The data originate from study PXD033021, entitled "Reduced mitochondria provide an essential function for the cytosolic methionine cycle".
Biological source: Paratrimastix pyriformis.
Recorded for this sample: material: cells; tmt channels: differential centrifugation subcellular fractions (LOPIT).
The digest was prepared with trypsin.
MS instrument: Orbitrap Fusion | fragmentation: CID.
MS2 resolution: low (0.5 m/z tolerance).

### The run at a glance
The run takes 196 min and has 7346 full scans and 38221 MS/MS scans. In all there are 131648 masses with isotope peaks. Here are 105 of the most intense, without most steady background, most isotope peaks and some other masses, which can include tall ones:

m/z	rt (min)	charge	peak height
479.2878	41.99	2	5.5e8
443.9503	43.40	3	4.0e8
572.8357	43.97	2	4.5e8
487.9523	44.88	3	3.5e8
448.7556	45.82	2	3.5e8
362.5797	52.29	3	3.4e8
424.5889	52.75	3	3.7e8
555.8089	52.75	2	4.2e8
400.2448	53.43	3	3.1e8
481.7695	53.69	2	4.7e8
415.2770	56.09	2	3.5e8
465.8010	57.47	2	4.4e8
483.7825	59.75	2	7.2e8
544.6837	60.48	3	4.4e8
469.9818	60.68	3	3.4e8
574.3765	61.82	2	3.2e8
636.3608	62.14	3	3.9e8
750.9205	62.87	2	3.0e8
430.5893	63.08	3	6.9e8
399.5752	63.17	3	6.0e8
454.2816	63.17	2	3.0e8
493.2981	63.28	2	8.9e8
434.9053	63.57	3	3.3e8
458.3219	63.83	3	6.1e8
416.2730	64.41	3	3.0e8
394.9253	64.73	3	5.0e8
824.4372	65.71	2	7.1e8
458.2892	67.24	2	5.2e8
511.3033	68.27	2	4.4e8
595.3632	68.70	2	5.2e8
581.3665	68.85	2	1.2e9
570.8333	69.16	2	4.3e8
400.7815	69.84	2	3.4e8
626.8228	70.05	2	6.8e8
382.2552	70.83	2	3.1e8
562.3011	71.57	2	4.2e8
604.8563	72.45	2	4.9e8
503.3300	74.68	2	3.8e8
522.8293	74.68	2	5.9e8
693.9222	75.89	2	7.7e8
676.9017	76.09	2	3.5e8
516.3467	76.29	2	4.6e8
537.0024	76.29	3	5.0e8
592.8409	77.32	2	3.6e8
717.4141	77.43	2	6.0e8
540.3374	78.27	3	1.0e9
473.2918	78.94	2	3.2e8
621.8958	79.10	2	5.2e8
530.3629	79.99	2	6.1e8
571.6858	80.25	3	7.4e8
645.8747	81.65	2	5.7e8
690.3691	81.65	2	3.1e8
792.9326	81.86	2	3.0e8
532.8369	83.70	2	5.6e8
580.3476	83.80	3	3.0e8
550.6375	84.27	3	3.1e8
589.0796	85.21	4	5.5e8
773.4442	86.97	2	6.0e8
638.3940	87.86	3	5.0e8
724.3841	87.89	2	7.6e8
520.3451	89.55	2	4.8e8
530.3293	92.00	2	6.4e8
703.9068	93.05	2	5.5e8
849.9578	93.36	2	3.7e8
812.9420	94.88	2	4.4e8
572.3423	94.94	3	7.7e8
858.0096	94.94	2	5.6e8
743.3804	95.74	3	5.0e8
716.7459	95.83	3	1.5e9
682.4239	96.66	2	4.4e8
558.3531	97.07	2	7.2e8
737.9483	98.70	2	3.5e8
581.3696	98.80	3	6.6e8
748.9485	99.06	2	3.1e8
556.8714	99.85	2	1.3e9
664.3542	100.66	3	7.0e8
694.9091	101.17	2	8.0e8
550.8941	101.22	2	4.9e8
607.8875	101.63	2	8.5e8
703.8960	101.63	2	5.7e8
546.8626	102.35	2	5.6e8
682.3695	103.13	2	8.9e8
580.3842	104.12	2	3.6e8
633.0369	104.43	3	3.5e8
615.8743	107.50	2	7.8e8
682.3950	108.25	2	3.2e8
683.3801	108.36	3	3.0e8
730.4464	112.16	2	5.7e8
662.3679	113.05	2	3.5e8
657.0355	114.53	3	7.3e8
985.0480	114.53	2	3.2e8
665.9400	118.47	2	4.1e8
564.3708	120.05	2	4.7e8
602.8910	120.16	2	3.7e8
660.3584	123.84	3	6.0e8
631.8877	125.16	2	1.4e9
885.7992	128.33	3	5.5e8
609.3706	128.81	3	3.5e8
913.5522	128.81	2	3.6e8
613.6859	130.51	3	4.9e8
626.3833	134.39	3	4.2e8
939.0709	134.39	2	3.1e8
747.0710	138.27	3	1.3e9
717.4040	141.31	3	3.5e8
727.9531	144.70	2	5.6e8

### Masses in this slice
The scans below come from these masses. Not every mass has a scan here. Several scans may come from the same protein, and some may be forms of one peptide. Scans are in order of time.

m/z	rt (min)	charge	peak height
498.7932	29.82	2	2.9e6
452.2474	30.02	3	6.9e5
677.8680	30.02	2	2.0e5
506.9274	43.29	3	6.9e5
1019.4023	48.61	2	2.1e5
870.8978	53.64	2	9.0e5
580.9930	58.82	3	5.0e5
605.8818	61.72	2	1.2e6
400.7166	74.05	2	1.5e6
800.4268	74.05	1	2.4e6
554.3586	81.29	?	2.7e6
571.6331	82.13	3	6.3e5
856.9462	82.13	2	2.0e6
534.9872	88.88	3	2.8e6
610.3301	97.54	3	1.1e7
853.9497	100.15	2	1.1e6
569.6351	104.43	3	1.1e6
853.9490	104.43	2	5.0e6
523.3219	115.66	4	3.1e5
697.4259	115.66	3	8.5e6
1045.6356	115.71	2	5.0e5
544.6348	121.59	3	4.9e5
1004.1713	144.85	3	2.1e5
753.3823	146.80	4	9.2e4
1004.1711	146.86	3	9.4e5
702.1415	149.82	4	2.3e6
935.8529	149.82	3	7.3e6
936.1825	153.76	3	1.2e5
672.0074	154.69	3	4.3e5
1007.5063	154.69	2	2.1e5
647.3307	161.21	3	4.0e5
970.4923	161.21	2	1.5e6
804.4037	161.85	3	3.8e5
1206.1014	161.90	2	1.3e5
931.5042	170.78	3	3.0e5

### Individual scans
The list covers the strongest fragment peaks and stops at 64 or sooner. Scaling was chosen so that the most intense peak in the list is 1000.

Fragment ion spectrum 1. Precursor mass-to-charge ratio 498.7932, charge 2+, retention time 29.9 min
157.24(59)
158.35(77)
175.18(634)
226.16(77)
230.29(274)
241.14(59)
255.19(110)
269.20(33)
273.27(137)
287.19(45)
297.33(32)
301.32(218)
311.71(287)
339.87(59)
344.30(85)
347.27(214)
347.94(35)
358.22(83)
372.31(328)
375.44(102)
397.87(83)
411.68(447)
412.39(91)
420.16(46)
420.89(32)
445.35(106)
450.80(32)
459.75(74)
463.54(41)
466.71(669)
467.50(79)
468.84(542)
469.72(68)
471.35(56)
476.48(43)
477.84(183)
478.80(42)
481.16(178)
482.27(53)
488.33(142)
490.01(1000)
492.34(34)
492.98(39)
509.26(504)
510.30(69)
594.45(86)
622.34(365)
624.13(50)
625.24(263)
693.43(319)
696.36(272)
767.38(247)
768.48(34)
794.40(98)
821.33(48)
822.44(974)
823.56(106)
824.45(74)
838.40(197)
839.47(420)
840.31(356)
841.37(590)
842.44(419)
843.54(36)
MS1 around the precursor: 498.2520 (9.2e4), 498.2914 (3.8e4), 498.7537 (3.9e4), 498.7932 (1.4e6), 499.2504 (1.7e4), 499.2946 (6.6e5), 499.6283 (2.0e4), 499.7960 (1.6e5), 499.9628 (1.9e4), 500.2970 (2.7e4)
Explained peaks:
175.18	y1 +R
488.33	y4 +LAE
625.24	y5 +H
696.36	y6 +A
301.32	b1 +(tmt)-A
372.31	b2 +A
509.26	b3 +H
622.34	b4 +L
311.71	b4++
693.43	b5 +A
347.27	b5++
822.44	b6 +E
287.19	y2-NH3
358.22	y3-NH3
471.35	y4-NH3
273.27	a1
344.30	a2
481.16	a3
490.01	prec-H2O++
510.30	b3 M+1
823.56	b6 M+1
Best hit: (tmt)-AAHLAER
ID confidence: highly likely, 90%
Alternative assignments: none in contention

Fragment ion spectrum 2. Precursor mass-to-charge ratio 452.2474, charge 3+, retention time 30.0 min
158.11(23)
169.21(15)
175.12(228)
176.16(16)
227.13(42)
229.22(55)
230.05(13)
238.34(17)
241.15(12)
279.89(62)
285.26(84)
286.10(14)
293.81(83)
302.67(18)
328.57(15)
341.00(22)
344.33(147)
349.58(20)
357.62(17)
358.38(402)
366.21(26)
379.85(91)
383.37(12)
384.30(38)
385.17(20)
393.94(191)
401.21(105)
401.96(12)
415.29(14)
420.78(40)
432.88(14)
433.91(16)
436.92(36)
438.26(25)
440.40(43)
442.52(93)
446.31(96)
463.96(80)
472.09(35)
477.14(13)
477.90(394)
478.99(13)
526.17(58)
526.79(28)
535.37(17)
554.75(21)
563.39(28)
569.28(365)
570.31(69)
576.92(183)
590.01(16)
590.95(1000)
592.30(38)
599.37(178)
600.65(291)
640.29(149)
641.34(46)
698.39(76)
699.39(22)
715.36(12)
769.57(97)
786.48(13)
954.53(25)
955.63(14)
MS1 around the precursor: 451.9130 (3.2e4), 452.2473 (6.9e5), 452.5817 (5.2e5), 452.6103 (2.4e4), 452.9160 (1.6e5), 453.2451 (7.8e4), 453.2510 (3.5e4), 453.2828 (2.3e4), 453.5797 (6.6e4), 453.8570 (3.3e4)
Explained peaks:
175.12	y1 +R
401.21	y3 +PE
569.28	y5 +PA
285.26	y5++
640.29	y6 +A
229.22	b2++ +(tmt)-AR
293.81	b3++ +E
358.38	b4++ +E
393.94	b5++ +A
442.52	b6++ +P
954.53	b7 +A
477.90	b7++
590.95	b9++ +PE
158.11	y1-NH3
698.39	b4-NH3
446.31	prec-H2O+++
570.31	y5 M+1
641.34	y6 M+1
699.39	b4-NH3 M+1
955.63	b7 M+1
Best hit: (tmt)-AREEAPAPER
ID confidence: almost certain, 99%
Alternative assignments: none in contention

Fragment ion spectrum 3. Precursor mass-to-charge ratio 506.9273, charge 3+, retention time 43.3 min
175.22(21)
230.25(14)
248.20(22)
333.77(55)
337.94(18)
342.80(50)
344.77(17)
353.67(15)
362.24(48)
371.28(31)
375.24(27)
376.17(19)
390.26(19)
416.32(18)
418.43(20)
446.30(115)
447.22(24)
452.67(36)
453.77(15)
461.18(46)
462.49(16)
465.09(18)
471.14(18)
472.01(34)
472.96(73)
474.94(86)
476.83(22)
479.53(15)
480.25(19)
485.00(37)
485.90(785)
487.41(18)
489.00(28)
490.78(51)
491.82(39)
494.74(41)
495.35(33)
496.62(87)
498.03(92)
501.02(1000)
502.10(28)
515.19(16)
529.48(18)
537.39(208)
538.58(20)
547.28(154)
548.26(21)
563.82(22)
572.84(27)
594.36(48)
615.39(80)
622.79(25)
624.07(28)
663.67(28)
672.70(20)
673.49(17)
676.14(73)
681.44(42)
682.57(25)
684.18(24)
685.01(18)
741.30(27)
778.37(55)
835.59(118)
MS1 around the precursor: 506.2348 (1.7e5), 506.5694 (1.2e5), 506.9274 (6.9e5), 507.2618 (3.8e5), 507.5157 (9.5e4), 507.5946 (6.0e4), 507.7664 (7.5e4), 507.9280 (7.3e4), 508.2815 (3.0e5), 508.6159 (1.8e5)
Explained peaks:
175.22	y1 +R
375.24	y3 +IS
446.30	y4 +A
547.28	y5 +T
342.80	y6++ +H
741.30	y7 +G
461.18	b2 +(tmt)-C(cam)A
615.39	b4 +PG
778.37	b5 +Y
835.59	b6 +G
537.39	b8++ +HT
572.84	b9++ +A
501.02	prec-H2O+++
447.22	y4 M+1
548.26	y5 M+1
Best hit: (tmt)-C(cam)APGYGHTAISR
ID confidence: almost certain, 99%
Alternative assignments: none in contention

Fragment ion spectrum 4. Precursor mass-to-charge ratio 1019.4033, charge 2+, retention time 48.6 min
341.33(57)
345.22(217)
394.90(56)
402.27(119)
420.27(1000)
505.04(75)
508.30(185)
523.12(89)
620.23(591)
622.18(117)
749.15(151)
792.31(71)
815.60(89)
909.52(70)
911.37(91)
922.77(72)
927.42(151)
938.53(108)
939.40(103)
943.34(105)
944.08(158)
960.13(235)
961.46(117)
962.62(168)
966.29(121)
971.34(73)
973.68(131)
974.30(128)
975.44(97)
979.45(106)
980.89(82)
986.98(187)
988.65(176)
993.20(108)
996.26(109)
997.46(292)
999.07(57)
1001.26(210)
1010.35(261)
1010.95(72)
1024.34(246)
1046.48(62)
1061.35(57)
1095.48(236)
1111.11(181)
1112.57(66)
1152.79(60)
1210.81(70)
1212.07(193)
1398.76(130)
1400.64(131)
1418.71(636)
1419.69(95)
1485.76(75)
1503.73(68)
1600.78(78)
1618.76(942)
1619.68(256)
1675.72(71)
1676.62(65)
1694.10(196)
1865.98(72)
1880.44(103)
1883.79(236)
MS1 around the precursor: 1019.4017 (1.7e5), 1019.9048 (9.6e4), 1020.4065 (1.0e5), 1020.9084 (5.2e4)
Explained peaks:
420.27	y4
622.18	y6 +SD
943.34	y9 +GTY
1418.71	y13
345.22	b1 +(tmt)-D
505.04	b2 +C(cam)
620.23	b3 +D
749.15	b4 +E
909.52	b5 +C(cam)
1024.34	b6 +D
1095.48	b7 +A
1503.73	b11
1618.76	b12 +D
402.27	y4-H2O
997.46	y10-NH3
1112.57	y11-NH3
1400.64	y13-H2O
1398.76	b10-H2O
1485.76	b11-H2O
1600.78	b12-H2O
996.26	a6
1010.35	prec-H2O++
1419.69	y13 M+1
1619.68	b12 M+1
Best hit: (tmt)-DC(cam)DEC(cam)DAGTYSDGTSR
ID confidence: almost certain, 99%
Alternative assignments: none in contention

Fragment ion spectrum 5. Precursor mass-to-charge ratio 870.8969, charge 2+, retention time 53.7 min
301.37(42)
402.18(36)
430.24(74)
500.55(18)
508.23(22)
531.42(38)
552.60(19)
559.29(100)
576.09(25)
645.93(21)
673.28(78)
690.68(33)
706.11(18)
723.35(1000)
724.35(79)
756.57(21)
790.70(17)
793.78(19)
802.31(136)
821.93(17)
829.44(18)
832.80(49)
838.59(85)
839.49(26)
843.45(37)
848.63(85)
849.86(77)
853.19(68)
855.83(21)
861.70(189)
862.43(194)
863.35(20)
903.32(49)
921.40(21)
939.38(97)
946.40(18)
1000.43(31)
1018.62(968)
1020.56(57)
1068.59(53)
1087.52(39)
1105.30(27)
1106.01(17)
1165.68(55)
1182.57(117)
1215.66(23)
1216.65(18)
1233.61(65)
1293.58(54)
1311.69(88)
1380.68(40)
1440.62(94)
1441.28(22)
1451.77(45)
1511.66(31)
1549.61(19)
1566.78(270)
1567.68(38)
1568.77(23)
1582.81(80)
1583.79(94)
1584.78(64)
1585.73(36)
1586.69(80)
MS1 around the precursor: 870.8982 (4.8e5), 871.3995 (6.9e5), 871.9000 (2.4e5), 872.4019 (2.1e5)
Explained peaks:
508.23	y4
723.35	y6 +SQ
838.59	y7 +D
939.38	y8 +T
1068.59	y9 +E
1182.57	y10 +N
1311.69	y11 +E
1440.62	y12 +E
301.37	b1 +(tmt)-A
430.24	b2 +E
559.29	b3 +E
673.28	b4 +N
802.31	b5 +E
903.32	b6 +T
1018.62	b7 +D
1233.61	b9 +SQ
1380.68	b10 +F
1451.77	b11 +A
1566.78	b12 +D
921.40	y8-H2O
1293.58	y11-H2O
1000.43	b7-H2O
1087.52	b8-H2O
1215.66	b9-H2O
402.18	a2
531.42	a3
861.70	prec-H2O++
724.35	y6 M+1
839.49	y7 M+1
1567.68	b12 M+1
Best hit: (tmt)-AEENETDSQFADR
ID confidence: almost certain, 99%
Alternative assignments: none in contention

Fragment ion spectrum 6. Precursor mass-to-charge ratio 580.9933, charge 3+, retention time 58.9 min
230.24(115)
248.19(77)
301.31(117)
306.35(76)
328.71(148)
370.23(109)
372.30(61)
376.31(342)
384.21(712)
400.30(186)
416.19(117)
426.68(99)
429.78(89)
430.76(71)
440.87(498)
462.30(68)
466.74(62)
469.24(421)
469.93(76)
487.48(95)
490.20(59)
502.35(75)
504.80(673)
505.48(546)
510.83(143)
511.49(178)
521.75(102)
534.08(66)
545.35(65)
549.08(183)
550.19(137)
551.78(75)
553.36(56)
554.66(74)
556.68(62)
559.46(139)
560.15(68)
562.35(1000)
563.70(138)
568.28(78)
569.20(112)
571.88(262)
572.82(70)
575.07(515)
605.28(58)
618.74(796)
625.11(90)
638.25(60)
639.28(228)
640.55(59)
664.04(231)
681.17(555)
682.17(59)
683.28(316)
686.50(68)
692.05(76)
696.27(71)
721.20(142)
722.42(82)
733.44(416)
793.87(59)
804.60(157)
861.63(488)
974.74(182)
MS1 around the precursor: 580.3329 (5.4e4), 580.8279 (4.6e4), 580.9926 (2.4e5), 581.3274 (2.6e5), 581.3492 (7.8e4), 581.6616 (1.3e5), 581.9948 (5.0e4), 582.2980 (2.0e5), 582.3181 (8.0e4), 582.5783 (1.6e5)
Explained peaks:
376.31	y1 +K(tmt)
505.48	y2 +E
733.44	y4 +DL
804.60	y5 +A
861.63	y6 +G
974.74	y7 +L
502.35	b3 +(tmt)-QSG
639.28	b4 +H
384.21	b5++ +Q
440.87	b6++ +L
469.24	b7++ +G
504.80	b8++ +A
562.35	b9++ +D
683.28	b11++ +LE
487.48	y2-H2O
618.74	y3 or b10++
575.07	prec-H2O+++
Best hit: (tmt)-QSGHQLGADLEK(tmt)
ID confidence: almost certain, 99%
Alternative assignments: none in contention

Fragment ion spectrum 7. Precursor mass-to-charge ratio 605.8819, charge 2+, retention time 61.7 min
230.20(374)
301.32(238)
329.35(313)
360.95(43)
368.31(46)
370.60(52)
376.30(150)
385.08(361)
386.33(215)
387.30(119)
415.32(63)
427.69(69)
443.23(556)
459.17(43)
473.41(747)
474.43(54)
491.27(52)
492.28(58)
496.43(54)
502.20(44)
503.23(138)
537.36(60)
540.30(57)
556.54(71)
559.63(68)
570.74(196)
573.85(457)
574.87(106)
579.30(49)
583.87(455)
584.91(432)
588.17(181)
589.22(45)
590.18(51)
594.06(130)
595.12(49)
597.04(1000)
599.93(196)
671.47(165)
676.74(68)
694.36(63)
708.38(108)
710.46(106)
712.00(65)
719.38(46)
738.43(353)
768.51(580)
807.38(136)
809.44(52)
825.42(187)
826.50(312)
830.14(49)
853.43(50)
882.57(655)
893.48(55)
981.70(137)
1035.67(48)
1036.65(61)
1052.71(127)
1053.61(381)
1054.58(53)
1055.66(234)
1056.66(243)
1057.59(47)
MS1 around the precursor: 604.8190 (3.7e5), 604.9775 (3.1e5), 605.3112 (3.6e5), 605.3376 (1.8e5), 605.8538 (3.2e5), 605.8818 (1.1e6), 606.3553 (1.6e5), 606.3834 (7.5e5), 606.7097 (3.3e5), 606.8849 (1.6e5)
Explained peaks:
376.30	y1 +K(tmt)
473.41	y2 +P
671.47	y4 +PT
768.51	y5 +P
385.08	y5++
825.42	y6 +G
882.57	y7 +G
329.35	b1 +(tmt)-V
386.33	b2 +G
443.23	b3 +G
540.30	b4 +P
738.43	b6 +PT
368.31	b2-H2O
301.32	a1
415.32	a3
710.46	a6
597.04	prec-H2O++
474.43	y2 M+1
Best hit: (tmt)-VGGPPTPK(tmt)
ID confidence: highly likely, 95%
Alternative assignments: none in contention

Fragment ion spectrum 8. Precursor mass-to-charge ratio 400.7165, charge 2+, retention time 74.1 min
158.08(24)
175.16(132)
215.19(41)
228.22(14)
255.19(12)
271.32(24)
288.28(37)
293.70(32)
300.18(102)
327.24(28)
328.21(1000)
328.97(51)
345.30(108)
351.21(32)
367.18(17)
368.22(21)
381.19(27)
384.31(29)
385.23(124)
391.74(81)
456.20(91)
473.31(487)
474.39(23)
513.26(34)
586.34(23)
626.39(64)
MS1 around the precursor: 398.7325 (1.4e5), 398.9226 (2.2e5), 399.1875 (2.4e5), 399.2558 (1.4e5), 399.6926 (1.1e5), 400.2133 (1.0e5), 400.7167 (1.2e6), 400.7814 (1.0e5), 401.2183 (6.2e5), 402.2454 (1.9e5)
Explained peaks:
175.16	y1 +R
288.28	y2 +I
345.30	y3 +G
473.31	y5 +AG
586.34	y6 +L
293.70	y6++
351.21	y7++ +D
215.19	b2 +(ac)-GD
328.21	b3 +L
456.20	b5 +AG
513.26	b6 +G
626.39	b7 +I
158.08	y1-NH3
327.24	y3-H2O
384.31	y4-H2O
385.23	y4-NH3
381.19	b4-H2O
300.18	a3
391.74	prec-H2O++
474.39	y5 M+1
Best hit: (ac)-GDLAGGIR
ID confidence: almost certain, 99%
Alternative assignments: none in contention

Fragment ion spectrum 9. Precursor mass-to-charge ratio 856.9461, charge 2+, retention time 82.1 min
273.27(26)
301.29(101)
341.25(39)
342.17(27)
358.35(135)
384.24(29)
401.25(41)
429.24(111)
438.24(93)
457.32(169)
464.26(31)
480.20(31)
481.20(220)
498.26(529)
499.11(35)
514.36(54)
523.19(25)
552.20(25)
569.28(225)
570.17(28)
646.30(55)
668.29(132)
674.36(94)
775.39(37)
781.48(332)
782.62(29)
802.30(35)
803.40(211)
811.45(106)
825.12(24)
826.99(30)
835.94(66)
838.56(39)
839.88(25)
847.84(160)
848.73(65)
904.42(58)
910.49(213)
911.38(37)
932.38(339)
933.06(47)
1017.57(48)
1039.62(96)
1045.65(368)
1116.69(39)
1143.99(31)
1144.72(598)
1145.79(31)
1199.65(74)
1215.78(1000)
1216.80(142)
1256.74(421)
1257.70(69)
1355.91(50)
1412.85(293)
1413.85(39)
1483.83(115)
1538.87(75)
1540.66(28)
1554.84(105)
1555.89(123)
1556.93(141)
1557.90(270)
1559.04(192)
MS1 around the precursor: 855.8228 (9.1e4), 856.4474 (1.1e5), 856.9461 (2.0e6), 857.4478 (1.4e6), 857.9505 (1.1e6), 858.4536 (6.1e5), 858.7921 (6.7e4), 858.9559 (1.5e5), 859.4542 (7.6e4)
Explained peaks:
401.25	y3 +PER
498.26	y4 +P
569.28	y5 +A
668.29	y6 +V
781.48	y7 +L
910.49	y8 +E
1039.62	y9 +E
1199.65	y10 +C(cam)
1256.74	y11 +G
1412.85	y13 +GV
301.29	b1 +(tmt)-A
358.35	b2 +G
457.32	b3 +V
514.36	b4 +G
674.36	b5 +C(cam)
803.40	b6 +E
932.38	b7 +E
1045.65	b8 +L
1144.72	b9 +V
1215.78	b10 +A
1538.87	b13 +PPE
384.24	y3-NH3
480.20	y4-H2O
481.20	y4-NH3
552.20	y5-NH3
341.25	b2-NH3
273.27	a1
429.24	a3
646.30	a5
775.39	a6
904.42	a7
1017.57	a8
1116.69	a9
847.84	prec-H2O++
499.11	y4 M+1
570.17	y5 M+1
782.62	y7 M+1
911.38	y8 M+1
1145.79	b9 M+1
1216.80	b10 M+1
1257.70	y11 M+1
1413.85	y13 M+1
Best hit: (tmt)-AGVGC(cam)EELVAPPER
ID confidence: almost certain, 99%
Alternative assignments: none in contention

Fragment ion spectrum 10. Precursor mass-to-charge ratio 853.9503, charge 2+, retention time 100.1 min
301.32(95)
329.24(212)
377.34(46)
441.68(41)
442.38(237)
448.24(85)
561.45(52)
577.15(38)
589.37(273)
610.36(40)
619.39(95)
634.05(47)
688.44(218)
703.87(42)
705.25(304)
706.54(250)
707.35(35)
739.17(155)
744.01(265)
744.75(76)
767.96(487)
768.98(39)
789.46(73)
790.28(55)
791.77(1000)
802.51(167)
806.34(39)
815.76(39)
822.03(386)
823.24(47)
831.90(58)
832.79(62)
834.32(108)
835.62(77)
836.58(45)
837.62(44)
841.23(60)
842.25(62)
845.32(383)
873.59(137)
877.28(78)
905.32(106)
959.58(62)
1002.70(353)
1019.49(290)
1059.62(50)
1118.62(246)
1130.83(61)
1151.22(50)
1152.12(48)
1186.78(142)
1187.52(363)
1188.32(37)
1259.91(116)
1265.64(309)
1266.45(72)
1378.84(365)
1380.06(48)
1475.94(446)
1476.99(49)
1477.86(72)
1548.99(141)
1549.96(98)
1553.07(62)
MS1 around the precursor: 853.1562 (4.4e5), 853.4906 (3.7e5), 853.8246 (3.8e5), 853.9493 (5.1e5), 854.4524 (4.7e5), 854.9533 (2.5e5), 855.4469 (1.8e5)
Explained peaks:
448.24	y4
577.15	y5 +E
705.25	y7 +GA
834.32	y8 +E
905.32	y9 +A
1019.49	y10 +N
1118.62	y11 +V
1265.64	y12 +F
1378.84	y13 +L
329.24	b1 +(tmt)-V
442.38	b2 +L
589.37	b3 +F
688.44	b4 +V
802.51	b5 +N
873.59	b6 +A
1002.70	b7 +E
1059.62	b8 +G
1130.83	b9 +A
1259.91	b10 +E
1475.94	b12 +TN(deam)
301.32	a1
561.45	a3
845.32	prec-H2O++
1266.45	y12 M+1
1476.99	b12 M+1
Best hit: (tmt)-VLFVNAEGAETN(deam)GR
ID confidence: almost certain, 98%
Alternative assignments: none in contention

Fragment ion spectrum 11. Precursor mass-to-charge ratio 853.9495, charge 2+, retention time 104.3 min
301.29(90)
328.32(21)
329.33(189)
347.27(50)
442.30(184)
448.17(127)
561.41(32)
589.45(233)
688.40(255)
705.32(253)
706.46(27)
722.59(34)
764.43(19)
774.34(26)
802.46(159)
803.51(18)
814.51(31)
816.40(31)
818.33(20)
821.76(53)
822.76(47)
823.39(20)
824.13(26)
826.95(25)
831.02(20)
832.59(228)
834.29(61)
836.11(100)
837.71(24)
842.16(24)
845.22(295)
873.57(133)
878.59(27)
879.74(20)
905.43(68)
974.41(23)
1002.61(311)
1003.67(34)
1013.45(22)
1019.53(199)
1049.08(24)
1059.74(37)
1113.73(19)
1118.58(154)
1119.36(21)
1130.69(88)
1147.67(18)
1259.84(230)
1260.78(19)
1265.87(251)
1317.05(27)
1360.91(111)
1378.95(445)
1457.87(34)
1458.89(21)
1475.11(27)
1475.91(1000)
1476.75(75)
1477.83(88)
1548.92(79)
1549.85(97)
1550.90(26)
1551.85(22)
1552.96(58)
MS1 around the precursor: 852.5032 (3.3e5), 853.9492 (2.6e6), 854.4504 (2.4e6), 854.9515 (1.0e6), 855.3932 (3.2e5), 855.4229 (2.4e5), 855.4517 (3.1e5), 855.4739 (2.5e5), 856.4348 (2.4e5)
Same precursor as scan 10, but 4 min later. Recurring here: scan 10's y4, y7, y8, y9, y10, y11, y12 and y13.
Explained peaks:
347.27	y3 +N(deam)GR
448.17	y4 +T
705.32	y7 +GAE
834.29	y8 +E
905.43	y9 +A
1019.53	y10 +N
1118.58	y11 +V
1265.87	y12 +F
1378.95	y13 +L
329.33	b1 +(tmt)-V
442.30	b2 +L
589.45	b3 +F
802.46	b5 +VN
873.57	b6 +A
1002.61	b7 +E
1059.74	b8 +G
1130.69	b9 +A
1259.84	b10 +E
1360.91	b11 +T
1475.91	b12 +N(deam)
816.40	y8-H2O
1113.73	b9-NH3
1457.87	b12-H2O
301.29	a1
561.41	a3
688.40	b4 or y7-NH3
845.22	prec-H2O++
706.46	y7 M+1
803.51	b5 M+1
1003.67	b7 M+1
1260.78	b10 M+1
1476.75	b12 M+1
Best hit: (tmt)-VLFVNAEGAETN(deam)GR
ID confidence: almost certain, 98%
Alternative assignments: none in contention

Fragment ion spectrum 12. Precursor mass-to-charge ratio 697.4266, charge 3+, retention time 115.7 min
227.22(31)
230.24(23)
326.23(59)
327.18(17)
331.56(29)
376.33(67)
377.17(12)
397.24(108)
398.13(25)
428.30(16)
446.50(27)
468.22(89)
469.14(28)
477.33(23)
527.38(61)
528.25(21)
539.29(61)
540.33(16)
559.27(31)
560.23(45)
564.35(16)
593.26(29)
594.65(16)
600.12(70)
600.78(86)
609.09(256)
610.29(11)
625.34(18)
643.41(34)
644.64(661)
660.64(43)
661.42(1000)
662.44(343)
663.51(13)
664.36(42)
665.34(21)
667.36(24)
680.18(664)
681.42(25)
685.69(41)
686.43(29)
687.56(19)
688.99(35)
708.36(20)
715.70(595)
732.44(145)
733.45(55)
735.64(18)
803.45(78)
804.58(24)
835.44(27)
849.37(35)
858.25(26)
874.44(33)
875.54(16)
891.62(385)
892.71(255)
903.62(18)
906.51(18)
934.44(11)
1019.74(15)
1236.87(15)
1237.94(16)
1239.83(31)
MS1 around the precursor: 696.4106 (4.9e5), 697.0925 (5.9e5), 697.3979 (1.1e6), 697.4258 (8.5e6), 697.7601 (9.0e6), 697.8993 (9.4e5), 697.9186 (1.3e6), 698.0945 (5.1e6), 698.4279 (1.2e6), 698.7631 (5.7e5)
Explained peaks:
376.33	y1 +K(tmt)
477.33	y2 +T
564.35	y3 +S
661.42	y4 +P
732.44	y5 +A
803.45	y6 +A
874.44	y7 +A
600.78	y10++ +PEV
428.30	b2 +(tmt)-VV
527.38	b3 +V
397.24	b6++ +PAP
891.62	b7 +V
559.27	b9++ +PE
609.09	b10++ +V
644.64	b11++ +A
680.18	b12++ +A
715.70	b13++ +A
858.25	b16++ +PST
643.41	y4-H2O
377.17	y1 M+1
528.25	b3 M+1
662.44	y4 M+1
733.45	y5 M+1
804.58	y6 M+1
875.54	y7 M+1
892.71	b7 M+1
Best hit: (tmt)-VVVPAPVPEVAAAPSTK(tmt)
ID confidence: almost certain, 99%
Alternative assignments: none in contention

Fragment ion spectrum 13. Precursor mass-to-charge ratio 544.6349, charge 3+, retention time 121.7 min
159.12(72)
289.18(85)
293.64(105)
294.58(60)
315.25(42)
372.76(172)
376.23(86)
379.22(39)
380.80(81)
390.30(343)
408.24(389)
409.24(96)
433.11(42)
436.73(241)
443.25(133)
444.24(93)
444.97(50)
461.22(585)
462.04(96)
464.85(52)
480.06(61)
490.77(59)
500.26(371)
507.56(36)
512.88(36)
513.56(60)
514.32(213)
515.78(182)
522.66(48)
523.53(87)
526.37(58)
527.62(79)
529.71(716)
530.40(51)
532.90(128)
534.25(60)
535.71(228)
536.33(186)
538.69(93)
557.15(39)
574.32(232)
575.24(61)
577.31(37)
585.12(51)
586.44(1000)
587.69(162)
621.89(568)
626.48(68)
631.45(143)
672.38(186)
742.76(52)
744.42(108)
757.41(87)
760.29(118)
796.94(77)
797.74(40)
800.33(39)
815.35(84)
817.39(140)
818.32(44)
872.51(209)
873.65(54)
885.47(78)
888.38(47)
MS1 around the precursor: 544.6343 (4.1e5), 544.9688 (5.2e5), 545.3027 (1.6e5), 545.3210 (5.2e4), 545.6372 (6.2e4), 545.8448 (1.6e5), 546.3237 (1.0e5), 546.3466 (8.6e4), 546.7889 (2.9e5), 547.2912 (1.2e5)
Explained peaks:
289.18	y2 +NR
574.32	y5 +LAT
760.29	y6 +W
380.80	y6++
817.39	y7 +G
888.38	y8 +A
444.97	y8++
631.45	b4
744.42	b5 +L
815.35	b6 +A
408.24	b6++
872.51	b7 +G
436.73	b7++
529.71	b8++ +W
672.38	b11++ +LAT
390.30	y3 or b1
443.25	b2-H2O or y4-H2O
461.22	y4 or b2
586.44	y11++ or b9++
621.89	y12++ or b10++
538.69	prec-H2O+++
159.12	W immonium
575.24	y5 M+1
818.32	y7 M+1
873.65	b7 M+1
Best hit: (tmt)-C(cam)AVALAGWLATNR
ID confidence: almost certain, 99%
Alternative assignments: none in contention

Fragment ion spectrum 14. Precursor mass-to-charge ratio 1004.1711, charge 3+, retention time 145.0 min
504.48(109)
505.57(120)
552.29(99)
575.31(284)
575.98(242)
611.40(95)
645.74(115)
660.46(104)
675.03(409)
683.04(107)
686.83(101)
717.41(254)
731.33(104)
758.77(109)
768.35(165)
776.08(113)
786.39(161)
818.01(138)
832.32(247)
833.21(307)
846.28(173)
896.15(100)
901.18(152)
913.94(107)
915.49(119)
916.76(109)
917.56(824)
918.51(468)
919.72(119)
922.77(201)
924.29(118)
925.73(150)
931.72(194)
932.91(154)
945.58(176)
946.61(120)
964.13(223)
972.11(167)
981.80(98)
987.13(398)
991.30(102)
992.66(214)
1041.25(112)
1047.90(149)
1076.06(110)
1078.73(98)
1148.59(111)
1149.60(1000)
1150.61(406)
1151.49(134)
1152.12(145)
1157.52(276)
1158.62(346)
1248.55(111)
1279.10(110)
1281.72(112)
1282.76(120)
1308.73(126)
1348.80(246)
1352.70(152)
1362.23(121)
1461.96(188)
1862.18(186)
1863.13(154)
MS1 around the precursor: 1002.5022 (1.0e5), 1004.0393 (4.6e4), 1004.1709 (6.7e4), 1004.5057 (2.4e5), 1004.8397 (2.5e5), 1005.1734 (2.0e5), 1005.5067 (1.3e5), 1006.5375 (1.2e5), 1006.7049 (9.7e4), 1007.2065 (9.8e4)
Explained peaks:
504.48	y4
924.29	y7 +C(cam)FI
1149.60	y9 +PQ
575.31	y9++
1248.55	y10 +V
832.32	y14++
1047.90	y18++
786.39	b5
917.56	b6 +M
1348.80	b10
675.03	b10++
1461.96	b11 +L
1862.18	b15
931.72	b15++
922.77	b15-H2O++
1352.70	b22-H2O++
918.51	b6 M+1
1150.61	y9 M+1
1863.13	b15 M+1
Best hit: (tmt)-LQTLTMPGNYLN(deam)GEVPQC(cam)FITNNR
ID confidence: highly likely, 85%
Alternative assignments: none in contention

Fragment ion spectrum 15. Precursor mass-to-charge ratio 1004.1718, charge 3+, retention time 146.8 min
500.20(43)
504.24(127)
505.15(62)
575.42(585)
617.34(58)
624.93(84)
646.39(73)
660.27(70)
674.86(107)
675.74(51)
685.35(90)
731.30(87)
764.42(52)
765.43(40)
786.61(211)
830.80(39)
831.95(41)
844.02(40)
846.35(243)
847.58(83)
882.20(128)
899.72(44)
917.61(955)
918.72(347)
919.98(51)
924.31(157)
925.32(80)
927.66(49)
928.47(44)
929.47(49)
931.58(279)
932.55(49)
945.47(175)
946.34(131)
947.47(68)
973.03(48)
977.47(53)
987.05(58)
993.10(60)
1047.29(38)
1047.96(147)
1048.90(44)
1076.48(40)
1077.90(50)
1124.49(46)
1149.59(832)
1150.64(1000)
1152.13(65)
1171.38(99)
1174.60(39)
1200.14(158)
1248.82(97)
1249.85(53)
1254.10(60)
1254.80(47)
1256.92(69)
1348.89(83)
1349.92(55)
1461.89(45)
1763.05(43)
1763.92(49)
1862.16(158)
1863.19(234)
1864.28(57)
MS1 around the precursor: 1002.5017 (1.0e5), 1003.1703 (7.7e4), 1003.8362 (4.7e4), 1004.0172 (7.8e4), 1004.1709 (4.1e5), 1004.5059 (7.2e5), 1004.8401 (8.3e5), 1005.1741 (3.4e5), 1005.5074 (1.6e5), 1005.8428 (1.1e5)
The same precursor as scan 14, but 2 min later. The peaks in common include scan 14's b15++, y4, y7, y9, y9++, y10, y14++ and y18++.
Explained peaks:
504.24	y4
617.34	y5 +I
764.42	y6 +F
924.31	y7 +C(cam)
1149.59	y9 +PQ
575.42	y9++
1248.82	y10 +V
624.93	y10++
831.95	y14++
1047.96	y18++
685.35	b4
786.61	b5 +T
917.61	b6 +M
1348.89	b10
674.86	b10++
1461.89	b11 +L
1763.05	b14 +N(deam)GE
882.20	b14++
1862.16	b15 +V
931.58	b15++
1254.10	b20++
899.72	b6-H2O
918.72	b6 M+1
925.32	y7 M+1
1249.85	y10 M+1
1349.92	b10 M+1
1763.92	b14 M+1
Best hit: (tmt)-LQTLTMPGNYLN(deam)GEVPQC(cam)FITNNR
ID confidence: highly likely, 85%
Alternative assignments: none in contention

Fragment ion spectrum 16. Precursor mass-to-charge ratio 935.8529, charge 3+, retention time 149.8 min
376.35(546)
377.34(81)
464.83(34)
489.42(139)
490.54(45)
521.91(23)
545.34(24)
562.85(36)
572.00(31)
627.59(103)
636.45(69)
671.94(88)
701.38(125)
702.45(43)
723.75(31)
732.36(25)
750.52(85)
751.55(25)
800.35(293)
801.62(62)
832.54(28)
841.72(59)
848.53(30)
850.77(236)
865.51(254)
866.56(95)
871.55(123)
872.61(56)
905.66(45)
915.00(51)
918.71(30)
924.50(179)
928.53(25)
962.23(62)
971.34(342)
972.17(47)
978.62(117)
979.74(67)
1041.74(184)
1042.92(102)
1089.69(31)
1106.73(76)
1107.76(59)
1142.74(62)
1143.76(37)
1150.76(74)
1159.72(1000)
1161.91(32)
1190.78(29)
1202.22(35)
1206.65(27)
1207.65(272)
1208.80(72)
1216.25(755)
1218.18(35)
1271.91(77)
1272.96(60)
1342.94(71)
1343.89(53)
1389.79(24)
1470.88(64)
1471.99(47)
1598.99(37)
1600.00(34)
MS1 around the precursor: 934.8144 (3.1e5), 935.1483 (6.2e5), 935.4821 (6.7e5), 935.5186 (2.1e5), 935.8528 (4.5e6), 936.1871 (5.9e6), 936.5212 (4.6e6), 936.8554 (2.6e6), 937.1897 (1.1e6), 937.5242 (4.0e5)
Explained peaks:
376.35	y1 +K(tmt)
489.42	y2 +I
636.45	y3 +F
750.52	y4 +N
865.51	y5 +D
978.62	y6 +I
1106.73	y7 +Q
1207.65	y8 +T
832.54	y12++
545.34	b3 +(tmt)-SDL
701.38	b5 +GV
871.55	b7 +VA
928.53	b8 +G
1041.74	b9 +L
1142.74	b10 +T
671.94	b12++ +EA
1470.88	b13 +Q
1598.99	b14 +Q
850.77	b15++ +T
971.34	b17++ +QI
848.53	y5-NH3
1089.69	y7-NH3
1190.78	y8-NH3
627.59	b11-H2O++
905.66	b16-H2O++
962.23	b17-H2O++
1206.65	b21-H2O++
800.35	b14++ or b6
377.34	y1 M+1
490.54	y2 M+1
702.45	b5 M+1
751.55	y4 M+1
866.56	y5 M+1
872.61	b7 M+1
979.74	y6 M+1
1042.92	b9 M+1
1107.76	y7 M+1
1143.76	b10 M+1
1208.80	y8 M+1
1471.99	b13 M+1
1600.00	b14 M+1
Best hit: (tmt)-SDLGVVAGLTEAQQTQIDNFIK(tmt)
ID confidence: almost certain, 99%
Alternative assignments: none in contention

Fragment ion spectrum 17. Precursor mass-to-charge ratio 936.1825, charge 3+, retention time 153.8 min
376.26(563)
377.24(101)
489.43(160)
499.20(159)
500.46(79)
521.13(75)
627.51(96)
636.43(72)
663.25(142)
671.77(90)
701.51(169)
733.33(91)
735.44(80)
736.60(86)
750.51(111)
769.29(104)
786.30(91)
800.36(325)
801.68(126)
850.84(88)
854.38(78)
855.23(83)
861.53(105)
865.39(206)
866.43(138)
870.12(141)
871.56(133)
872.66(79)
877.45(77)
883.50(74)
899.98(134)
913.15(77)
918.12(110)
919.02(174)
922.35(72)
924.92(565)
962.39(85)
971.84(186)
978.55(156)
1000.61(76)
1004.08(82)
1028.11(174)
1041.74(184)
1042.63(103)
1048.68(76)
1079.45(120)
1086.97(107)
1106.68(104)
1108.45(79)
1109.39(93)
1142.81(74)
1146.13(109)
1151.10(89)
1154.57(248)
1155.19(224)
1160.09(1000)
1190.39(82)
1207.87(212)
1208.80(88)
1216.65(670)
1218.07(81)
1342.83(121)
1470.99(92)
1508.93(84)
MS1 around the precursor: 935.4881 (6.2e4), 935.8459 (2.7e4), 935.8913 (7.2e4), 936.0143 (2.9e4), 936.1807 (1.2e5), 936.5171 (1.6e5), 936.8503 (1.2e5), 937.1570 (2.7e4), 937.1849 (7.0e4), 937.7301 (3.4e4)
Relative to scan 16, the neutral mass is about 0.99 Da heavier. Shared peaks include scan 16's b13, y1, y2, y4, y5, y6, y7 and y8.
Explained peaks:
376.26	y1 +K(tmt)
489.43	y2 +I
750.51	y4 +NF
865.39	y5 +D
978.55	y6 +I
1106.68	y7 +Q
1207.87	y8 +T
883.50	y13++
1004.08	y16++ +AGL
701.51	b5
871.56	b7 +VA
1041.74	b9 +GL
1142.81	b10 +T
1342.83	b12 +EA
1470.99	b13 +Q
971.84	b17++
627.51	b11-H2O++
800.36	b14++ or b6
377.24	y1 M+1
866.43	y5 M+1
872.66	b7 M+1
1042.63	b9 M+1
1208.80	y8 M+1
Best hit: (tmt)-SDLGVVAGLTEAQQ(deam)TQIDNFIK(tmt)
ID confidence: about even, 50%
Alternative assignments: (tmt)-SDLGVVAGLTEAQ(deam)QTQIDNFIK(tmt) [less likely, 35%]; (tmt)-SDLGVVAGLTEAQQTQIDNFIK(tmt) picked at isotope +1 [less likely, 5%]

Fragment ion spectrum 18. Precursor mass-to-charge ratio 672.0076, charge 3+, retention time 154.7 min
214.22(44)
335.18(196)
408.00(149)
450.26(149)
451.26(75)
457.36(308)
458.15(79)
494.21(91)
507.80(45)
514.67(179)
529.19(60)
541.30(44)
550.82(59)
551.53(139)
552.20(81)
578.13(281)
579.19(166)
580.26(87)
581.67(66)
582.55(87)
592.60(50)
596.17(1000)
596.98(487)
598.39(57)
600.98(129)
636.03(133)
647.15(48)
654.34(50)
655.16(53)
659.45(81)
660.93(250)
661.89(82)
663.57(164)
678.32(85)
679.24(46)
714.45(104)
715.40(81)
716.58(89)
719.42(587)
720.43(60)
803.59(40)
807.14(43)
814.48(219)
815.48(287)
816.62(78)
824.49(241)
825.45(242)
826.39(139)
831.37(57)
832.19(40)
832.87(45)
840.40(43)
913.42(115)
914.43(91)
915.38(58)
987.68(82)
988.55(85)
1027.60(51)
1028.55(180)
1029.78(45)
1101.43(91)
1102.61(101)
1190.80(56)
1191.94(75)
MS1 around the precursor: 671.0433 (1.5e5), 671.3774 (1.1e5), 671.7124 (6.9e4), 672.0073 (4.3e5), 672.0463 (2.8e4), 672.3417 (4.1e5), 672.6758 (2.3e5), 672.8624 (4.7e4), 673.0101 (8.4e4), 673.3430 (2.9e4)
Explained peaks:
335.18	y2 +C(cam)R
450.26	y3 +D
578.13	y4 +Q
824.49	y6 +FV
987.68	y7 +Y
494.21	y7++
1101.43	y8 +N
551.53	y8++
600.98	y9++ +V
529.19	b3 +(tmt)-AVE
814.48	b5 +WV
408.00	b5++
913.42	b6 +V
457.36	b6++
1027.60	b7 +N
514.67	b7++
1190.80	b8 +Y
596.17	b8++
840.40	b12++
Best hit: (tmt)-AVEWVVNYFVQDC(cam)R
ID confidence: almost certain, 99%
Alternative assignments: none in contention

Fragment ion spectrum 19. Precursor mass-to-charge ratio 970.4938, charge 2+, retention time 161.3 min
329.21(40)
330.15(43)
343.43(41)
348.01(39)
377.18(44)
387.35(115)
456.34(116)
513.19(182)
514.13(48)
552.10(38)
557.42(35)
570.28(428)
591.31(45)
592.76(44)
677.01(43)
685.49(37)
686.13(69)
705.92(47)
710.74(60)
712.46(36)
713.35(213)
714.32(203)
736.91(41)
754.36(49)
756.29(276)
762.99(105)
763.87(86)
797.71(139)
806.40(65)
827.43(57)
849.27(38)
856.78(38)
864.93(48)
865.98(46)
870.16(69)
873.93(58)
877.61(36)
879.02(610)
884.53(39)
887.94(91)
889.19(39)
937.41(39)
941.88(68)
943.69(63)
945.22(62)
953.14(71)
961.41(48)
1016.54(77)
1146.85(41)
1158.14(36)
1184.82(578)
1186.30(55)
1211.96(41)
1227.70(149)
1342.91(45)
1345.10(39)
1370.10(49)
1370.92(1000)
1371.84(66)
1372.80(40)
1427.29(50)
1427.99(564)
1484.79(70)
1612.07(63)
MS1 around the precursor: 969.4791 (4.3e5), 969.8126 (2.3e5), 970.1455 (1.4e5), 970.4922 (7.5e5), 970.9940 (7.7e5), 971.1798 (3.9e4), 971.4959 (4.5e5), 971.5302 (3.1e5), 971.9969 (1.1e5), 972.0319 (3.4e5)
Explained peaks:
329.21	y2 +YF
513.19	y4 +PS
570.28	y5 +G
756.29	y6 +W
884.53	y7 +Q
1227.70	y10 +NND
1484.79	y13 +TGV
343.43	b1 +(tmt)-L
456.34	b2 +L
557.42	b3 +T
713.35	b5 +GV
941.88	b7 +NN
1184.82	b9 +DQ
1370.92	b10 +W
1427.99	b11 +G
1612.07	b13 +PS
685.49	a5
1342.91	a10
514.13	y4 M+1
1371.84	b10 M+1
Best hit: (tmt)-LLTGVNNDQWGPSYF
ID confidence: almost certain, 99%
Alternative assignments: none in contention

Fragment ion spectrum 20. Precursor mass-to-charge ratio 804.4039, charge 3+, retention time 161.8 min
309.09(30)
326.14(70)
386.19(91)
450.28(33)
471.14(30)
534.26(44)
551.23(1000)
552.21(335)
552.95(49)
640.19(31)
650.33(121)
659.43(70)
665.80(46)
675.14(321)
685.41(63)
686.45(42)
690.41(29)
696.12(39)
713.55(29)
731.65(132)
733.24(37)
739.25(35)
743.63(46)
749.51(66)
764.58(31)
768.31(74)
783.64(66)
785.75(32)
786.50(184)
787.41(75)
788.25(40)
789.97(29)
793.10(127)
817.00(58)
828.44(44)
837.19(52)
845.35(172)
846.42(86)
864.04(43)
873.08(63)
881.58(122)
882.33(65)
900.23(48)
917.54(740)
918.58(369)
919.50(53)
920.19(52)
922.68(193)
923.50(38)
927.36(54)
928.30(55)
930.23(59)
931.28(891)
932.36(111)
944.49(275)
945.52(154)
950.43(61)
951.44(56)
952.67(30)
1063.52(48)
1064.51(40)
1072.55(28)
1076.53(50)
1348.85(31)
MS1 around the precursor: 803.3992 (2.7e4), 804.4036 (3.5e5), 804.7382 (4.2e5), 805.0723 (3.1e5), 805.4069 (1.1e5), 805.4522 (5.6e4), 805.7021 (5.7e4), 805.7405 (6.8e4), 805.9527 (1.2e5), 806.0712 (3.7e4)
Compared with scan 14, this peptide measures about 599.30 Da lighter. Recurring here: scan 14's b5, b6, b10, b10++ and b15++.
Explained peaks:
326.14	y2 +C(cam)F
551.23	y4 +PQ
650.33	y5 +V
950.43	y8 +NGE
1063.52	y9 +L
685.41	b4
786.50	b5 +T
917.54	b6 +M
1348.85	b10
675.14	b10++
731.65	b11++ +L
817.00	b13++ +NG
881.58	b14++ +E
931.28	b15++ +V
534.26	y4-NH3
552.21	y4 M+1
787.41	b5 M+1
918.58	b6 M+1
1064.51	y9 M+1
Best hit: (tmt)-LQTLTMPGNYLNGEVPQC(cam)F
ID confidence: almost certain, 99%
Alternative assignments: none in contention

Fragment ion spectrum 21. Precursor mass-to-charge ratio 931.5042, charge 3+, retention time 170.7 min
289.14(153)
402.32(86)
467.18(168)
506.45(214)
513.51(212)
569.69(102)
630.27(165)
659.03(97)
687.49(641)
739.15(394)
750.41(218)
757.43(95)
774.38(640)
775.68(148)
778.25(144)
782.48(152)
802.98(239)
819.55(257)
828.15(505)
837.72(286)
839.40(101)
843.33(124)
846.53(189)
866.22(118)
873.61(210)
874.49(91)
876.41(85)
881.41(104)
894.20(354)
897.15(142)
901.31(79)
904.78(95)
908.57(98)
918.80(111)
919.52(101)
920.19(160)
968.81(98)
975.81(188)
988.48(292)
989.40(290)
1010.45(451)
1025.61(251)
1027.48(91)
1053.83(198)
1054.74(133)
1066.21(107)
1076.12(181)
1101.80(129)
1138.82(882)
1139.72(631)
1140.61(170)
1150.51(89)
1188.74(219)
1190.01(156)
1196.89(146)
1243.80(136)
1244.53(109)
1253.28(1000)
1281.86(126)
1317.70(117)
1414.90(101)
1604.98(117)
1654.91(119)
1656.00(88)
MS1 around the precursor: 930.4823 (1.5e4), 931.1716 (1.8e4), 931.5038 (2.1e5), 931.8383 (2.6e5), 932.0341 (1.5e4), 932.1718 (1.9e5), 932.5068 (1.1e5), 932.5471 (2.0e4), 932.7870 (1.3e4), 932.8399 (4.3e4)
Explained peaks:
289.14	y3 +GGR
402.32	y4 +I
687.49	y7 +GNN
774.38	y8 +S
873.61	y9 +V
988.48	y10 +D
1101.80	y11 +L
1188.74	y12 +S
659.03	y13++ +Q
1654.91	y16 +PQL
828.15	y16++
506.45	b2 +(tmt)-LY
1025.61	b6
1138.82	b7 +L
739.15	b10++ +PQL
1604.98	b11 +Q
802.98	b11++
846.53	b12++ +S
1010.45	b15++ +LDV
1053.83	b16++ +S
837.72	b12-H2O++
894.20	b13-H2O++
1243.80	b20-H2O++
874.49	y9 M+1
1139.72	b7 M+1
1656.00	y16 M+1
Best hit: (tmt)-LYPFFQLPQLQSLDVSGNNIGGR
ID confidence: almost certain, 99%
Alternative assignments: none in contention

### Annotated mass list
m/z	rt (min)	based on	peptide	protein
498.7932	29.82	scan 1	(tmt)-AAHLAER	TRAF-type domain-containing protein (A0ABQ8U6N4)
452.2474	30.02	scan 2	(tmt)-AREEAPAPER	PARP-type domain-containing protein (A0ABQ8USX8)
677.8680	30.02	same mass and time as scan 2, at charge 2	(tmt)-AREEAPAPER	PARP-type domain-containing protein (A0ABQ8USX8)
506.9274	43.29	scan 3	(tmt)-C(cam)APGYGHTAISR	Leucine rich repeat domain protein (A0ABQ8V017)
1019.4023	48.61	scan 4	(tmt)-DC(cam)DEC(cam)DAGTYSDGTSR	Leucine rich repeat domain protein (A0ABQ8V017)
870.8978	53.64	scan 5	(tmt)-AEENETDSQFADR	Phospholipid/glycerol acyltransferase domain-containing protein (A0ABQ8US52)
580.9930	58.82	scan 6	(tmt)-QSGHQLGADLEK(tmt)	folate gamma-glutamyl hydrolase (A0ABQ8UBF3)
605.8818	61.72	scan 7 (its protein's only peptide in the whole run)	(tmt)-VGGPPTPK(tmt)	Uncharacterized protein (A0ABQ8UEF8) (rests on one peptide)
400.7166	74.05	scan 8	(ac)-GDLAGGIR	PARP-type domain-containing protein (A0ABQ8USX8)
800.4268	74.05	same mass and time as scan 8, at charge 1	(ac)-GDLAGGIR	PARP-type domain-containing protein (A0ABQ8USX8)
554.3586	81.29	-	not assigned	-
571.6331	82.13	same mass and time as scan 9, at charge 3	(tmt)-AGVGC(cam)EELVAPPER	TRAF-type domain-containing protein (A0ABQ8U6N4)
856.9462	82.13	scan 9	(tmt)-AGVGC(cam)EELVAPPER	TRAF-type domain-containing protein (A0ABQ8U6N4)
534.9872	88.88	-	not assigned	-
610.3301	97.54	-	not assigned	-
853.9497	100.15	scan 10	(tmt)-VLFVNAEGAETN(deam)GR	Phospholipid/glycerol acyltransferase domain-containing protein (A0ABQ8US52)
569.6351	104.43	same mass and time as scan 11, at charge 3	(tmt)-VLFVNAEGAETN(deam)GR	Phospholipid/glycerol acyltransferase domain-containing protein (A0ABQ8US52)
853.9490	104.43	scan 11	(tmt)-VLFVNAEGAETN(deam)GR	Phospholipid/glycerol acyltransferase domain-containing protein (A0ABQ8US52)
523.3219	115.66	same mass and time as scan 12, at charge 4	(tmt)-VVVPAPVPEVAAAPSTK(tmt)	PARP-type domain-containing protein (A0ABQ8USX8)
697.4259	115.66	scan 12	(tmt)-VVVPAPVPEVAAAPSTK(tmt)	PARP-type domain-containing protein (A0ABQ8USX8)
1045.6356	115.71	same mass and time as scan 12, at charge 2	(tmt)-VVVPAPVPEVAAAPSTK(tmt)	PARP-type domain-containing protein (A0ABQ8USX8)
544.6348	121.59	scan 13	(tmt)-C(cam)AVALAGWLATNR	TRAF-type domain-containing protein (A0ABQ8U6N4)
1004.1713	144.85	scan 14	(tmt)-LQTLTMPGNYLN(deam)GEVPQC(cam)FITNNR	Leucine rich repeat domain protein (A0ABQ8V017)
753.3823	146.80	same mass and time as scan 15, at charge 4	(tmt)-LQTLTMPGNYLN(deam)GEVPQC(cam)FITNNR	Leucine rich repeat domain protein (A0ABQ8V017)
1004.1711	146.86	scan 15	(tmt)-LQTLTMPGNYLN(deam)GEVPQC(cam)FITNNR	Leucine rich repeat domain protein (A0ABQ8V017)
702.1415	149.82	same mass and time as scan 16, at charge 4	(tmt)-SDLGVVAGLTEAQQTQIDNFIK(tmt)	PARP-type domain-containing protein (A0ABQ8USX8)
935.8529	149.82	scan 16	(tmt)-SDLGVVAGLTEAQQTQIDNFIK(tmt)	PARP-type domain-containing protein (A0ABQ8USX8)
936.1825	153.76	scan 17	(tmt)-SDLGVVAGLTEAQQ(deam)TQIDNFIK(tmt) (modification uncertain)	PARP-type domain-containing protein (A0ABQ8USX8)
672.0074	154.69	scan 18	(tmt)-AVEWVVNYFVQDC(cam)R	folate gamma-glutamyl hydrolase (A0ABQ8UBF3)
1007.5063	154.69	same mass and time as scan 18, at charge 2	(tmt)-AVEWVVNYFVQDC(cam)R	folate gamma-glutamyl hydrolase (A0ABQ8UBF3)
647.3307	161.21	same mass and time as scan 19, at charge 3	(tmt)-LLTGVNNDQWGPSYF	PARP-type domain-containing protein (A0ABQ8USX8)
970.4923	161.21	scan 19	(tmt)-LLTGVNNDQWGPSYF	PARP-type domain-containing protein (A0ABQ8USX8)
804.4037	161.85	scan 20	(tmt)-LQTLTMPGNYLNGEVPQC(cam)F	Leucine rich repeat domain protein (A0ABQ8V017)
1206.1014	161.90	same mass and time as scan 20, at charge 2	(tmt)-LQTLTMPGNYLNGEVPQC(cam)F	Leucine rich repeat domain protein (A0ABQ8V017)
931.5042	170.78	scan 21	(tmt)-LYPFFQLPQLQSLDVSGNNIGGR	Leucine rich repeat domain protein (A0ABQ8V017)

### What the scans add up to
- Scans 1, 9 and 13: 3 peptides of TRAF-type domain-containing protein (PAPYR_12312, A0ABQ8U6N4). These scans cover residues 173-179, 251-264 and 526-538 of its 702 residues.
- Scans 2, 8, 12, 16, 17 and 19: 5 peptides of PARP-type domain-containing protein (PAPYR_1744, A0ABQ8USX8). These scans cover residues 2-9, 34-48, 62-83, 105-114 and 179-195 of its 196 residues.
- Scans 3, 4, 14, 15, 20 and 21: 5 peptides of Leucine rich repeat domain protein (PAPYR_1055, A0ABQ8V017). These scans cover residues 115-138, 153-175 and 257-284 of its 412 residues.
- Scans 5, 10 and 11: 2 peptides of Phospholipid/glycerol acyltransferase domain-containing protein (PAPYR_1783, A0ABQ8US52). These scans cover residues 185-198 and 223-235 of its 264 residues.
- Scans 6 and 18: 2 peptides of folate gamma-glutamyl hydrolase (PAPYR_10530, A0ABQ8UBF3). These scans cover residues 261-286 of its 310 residues.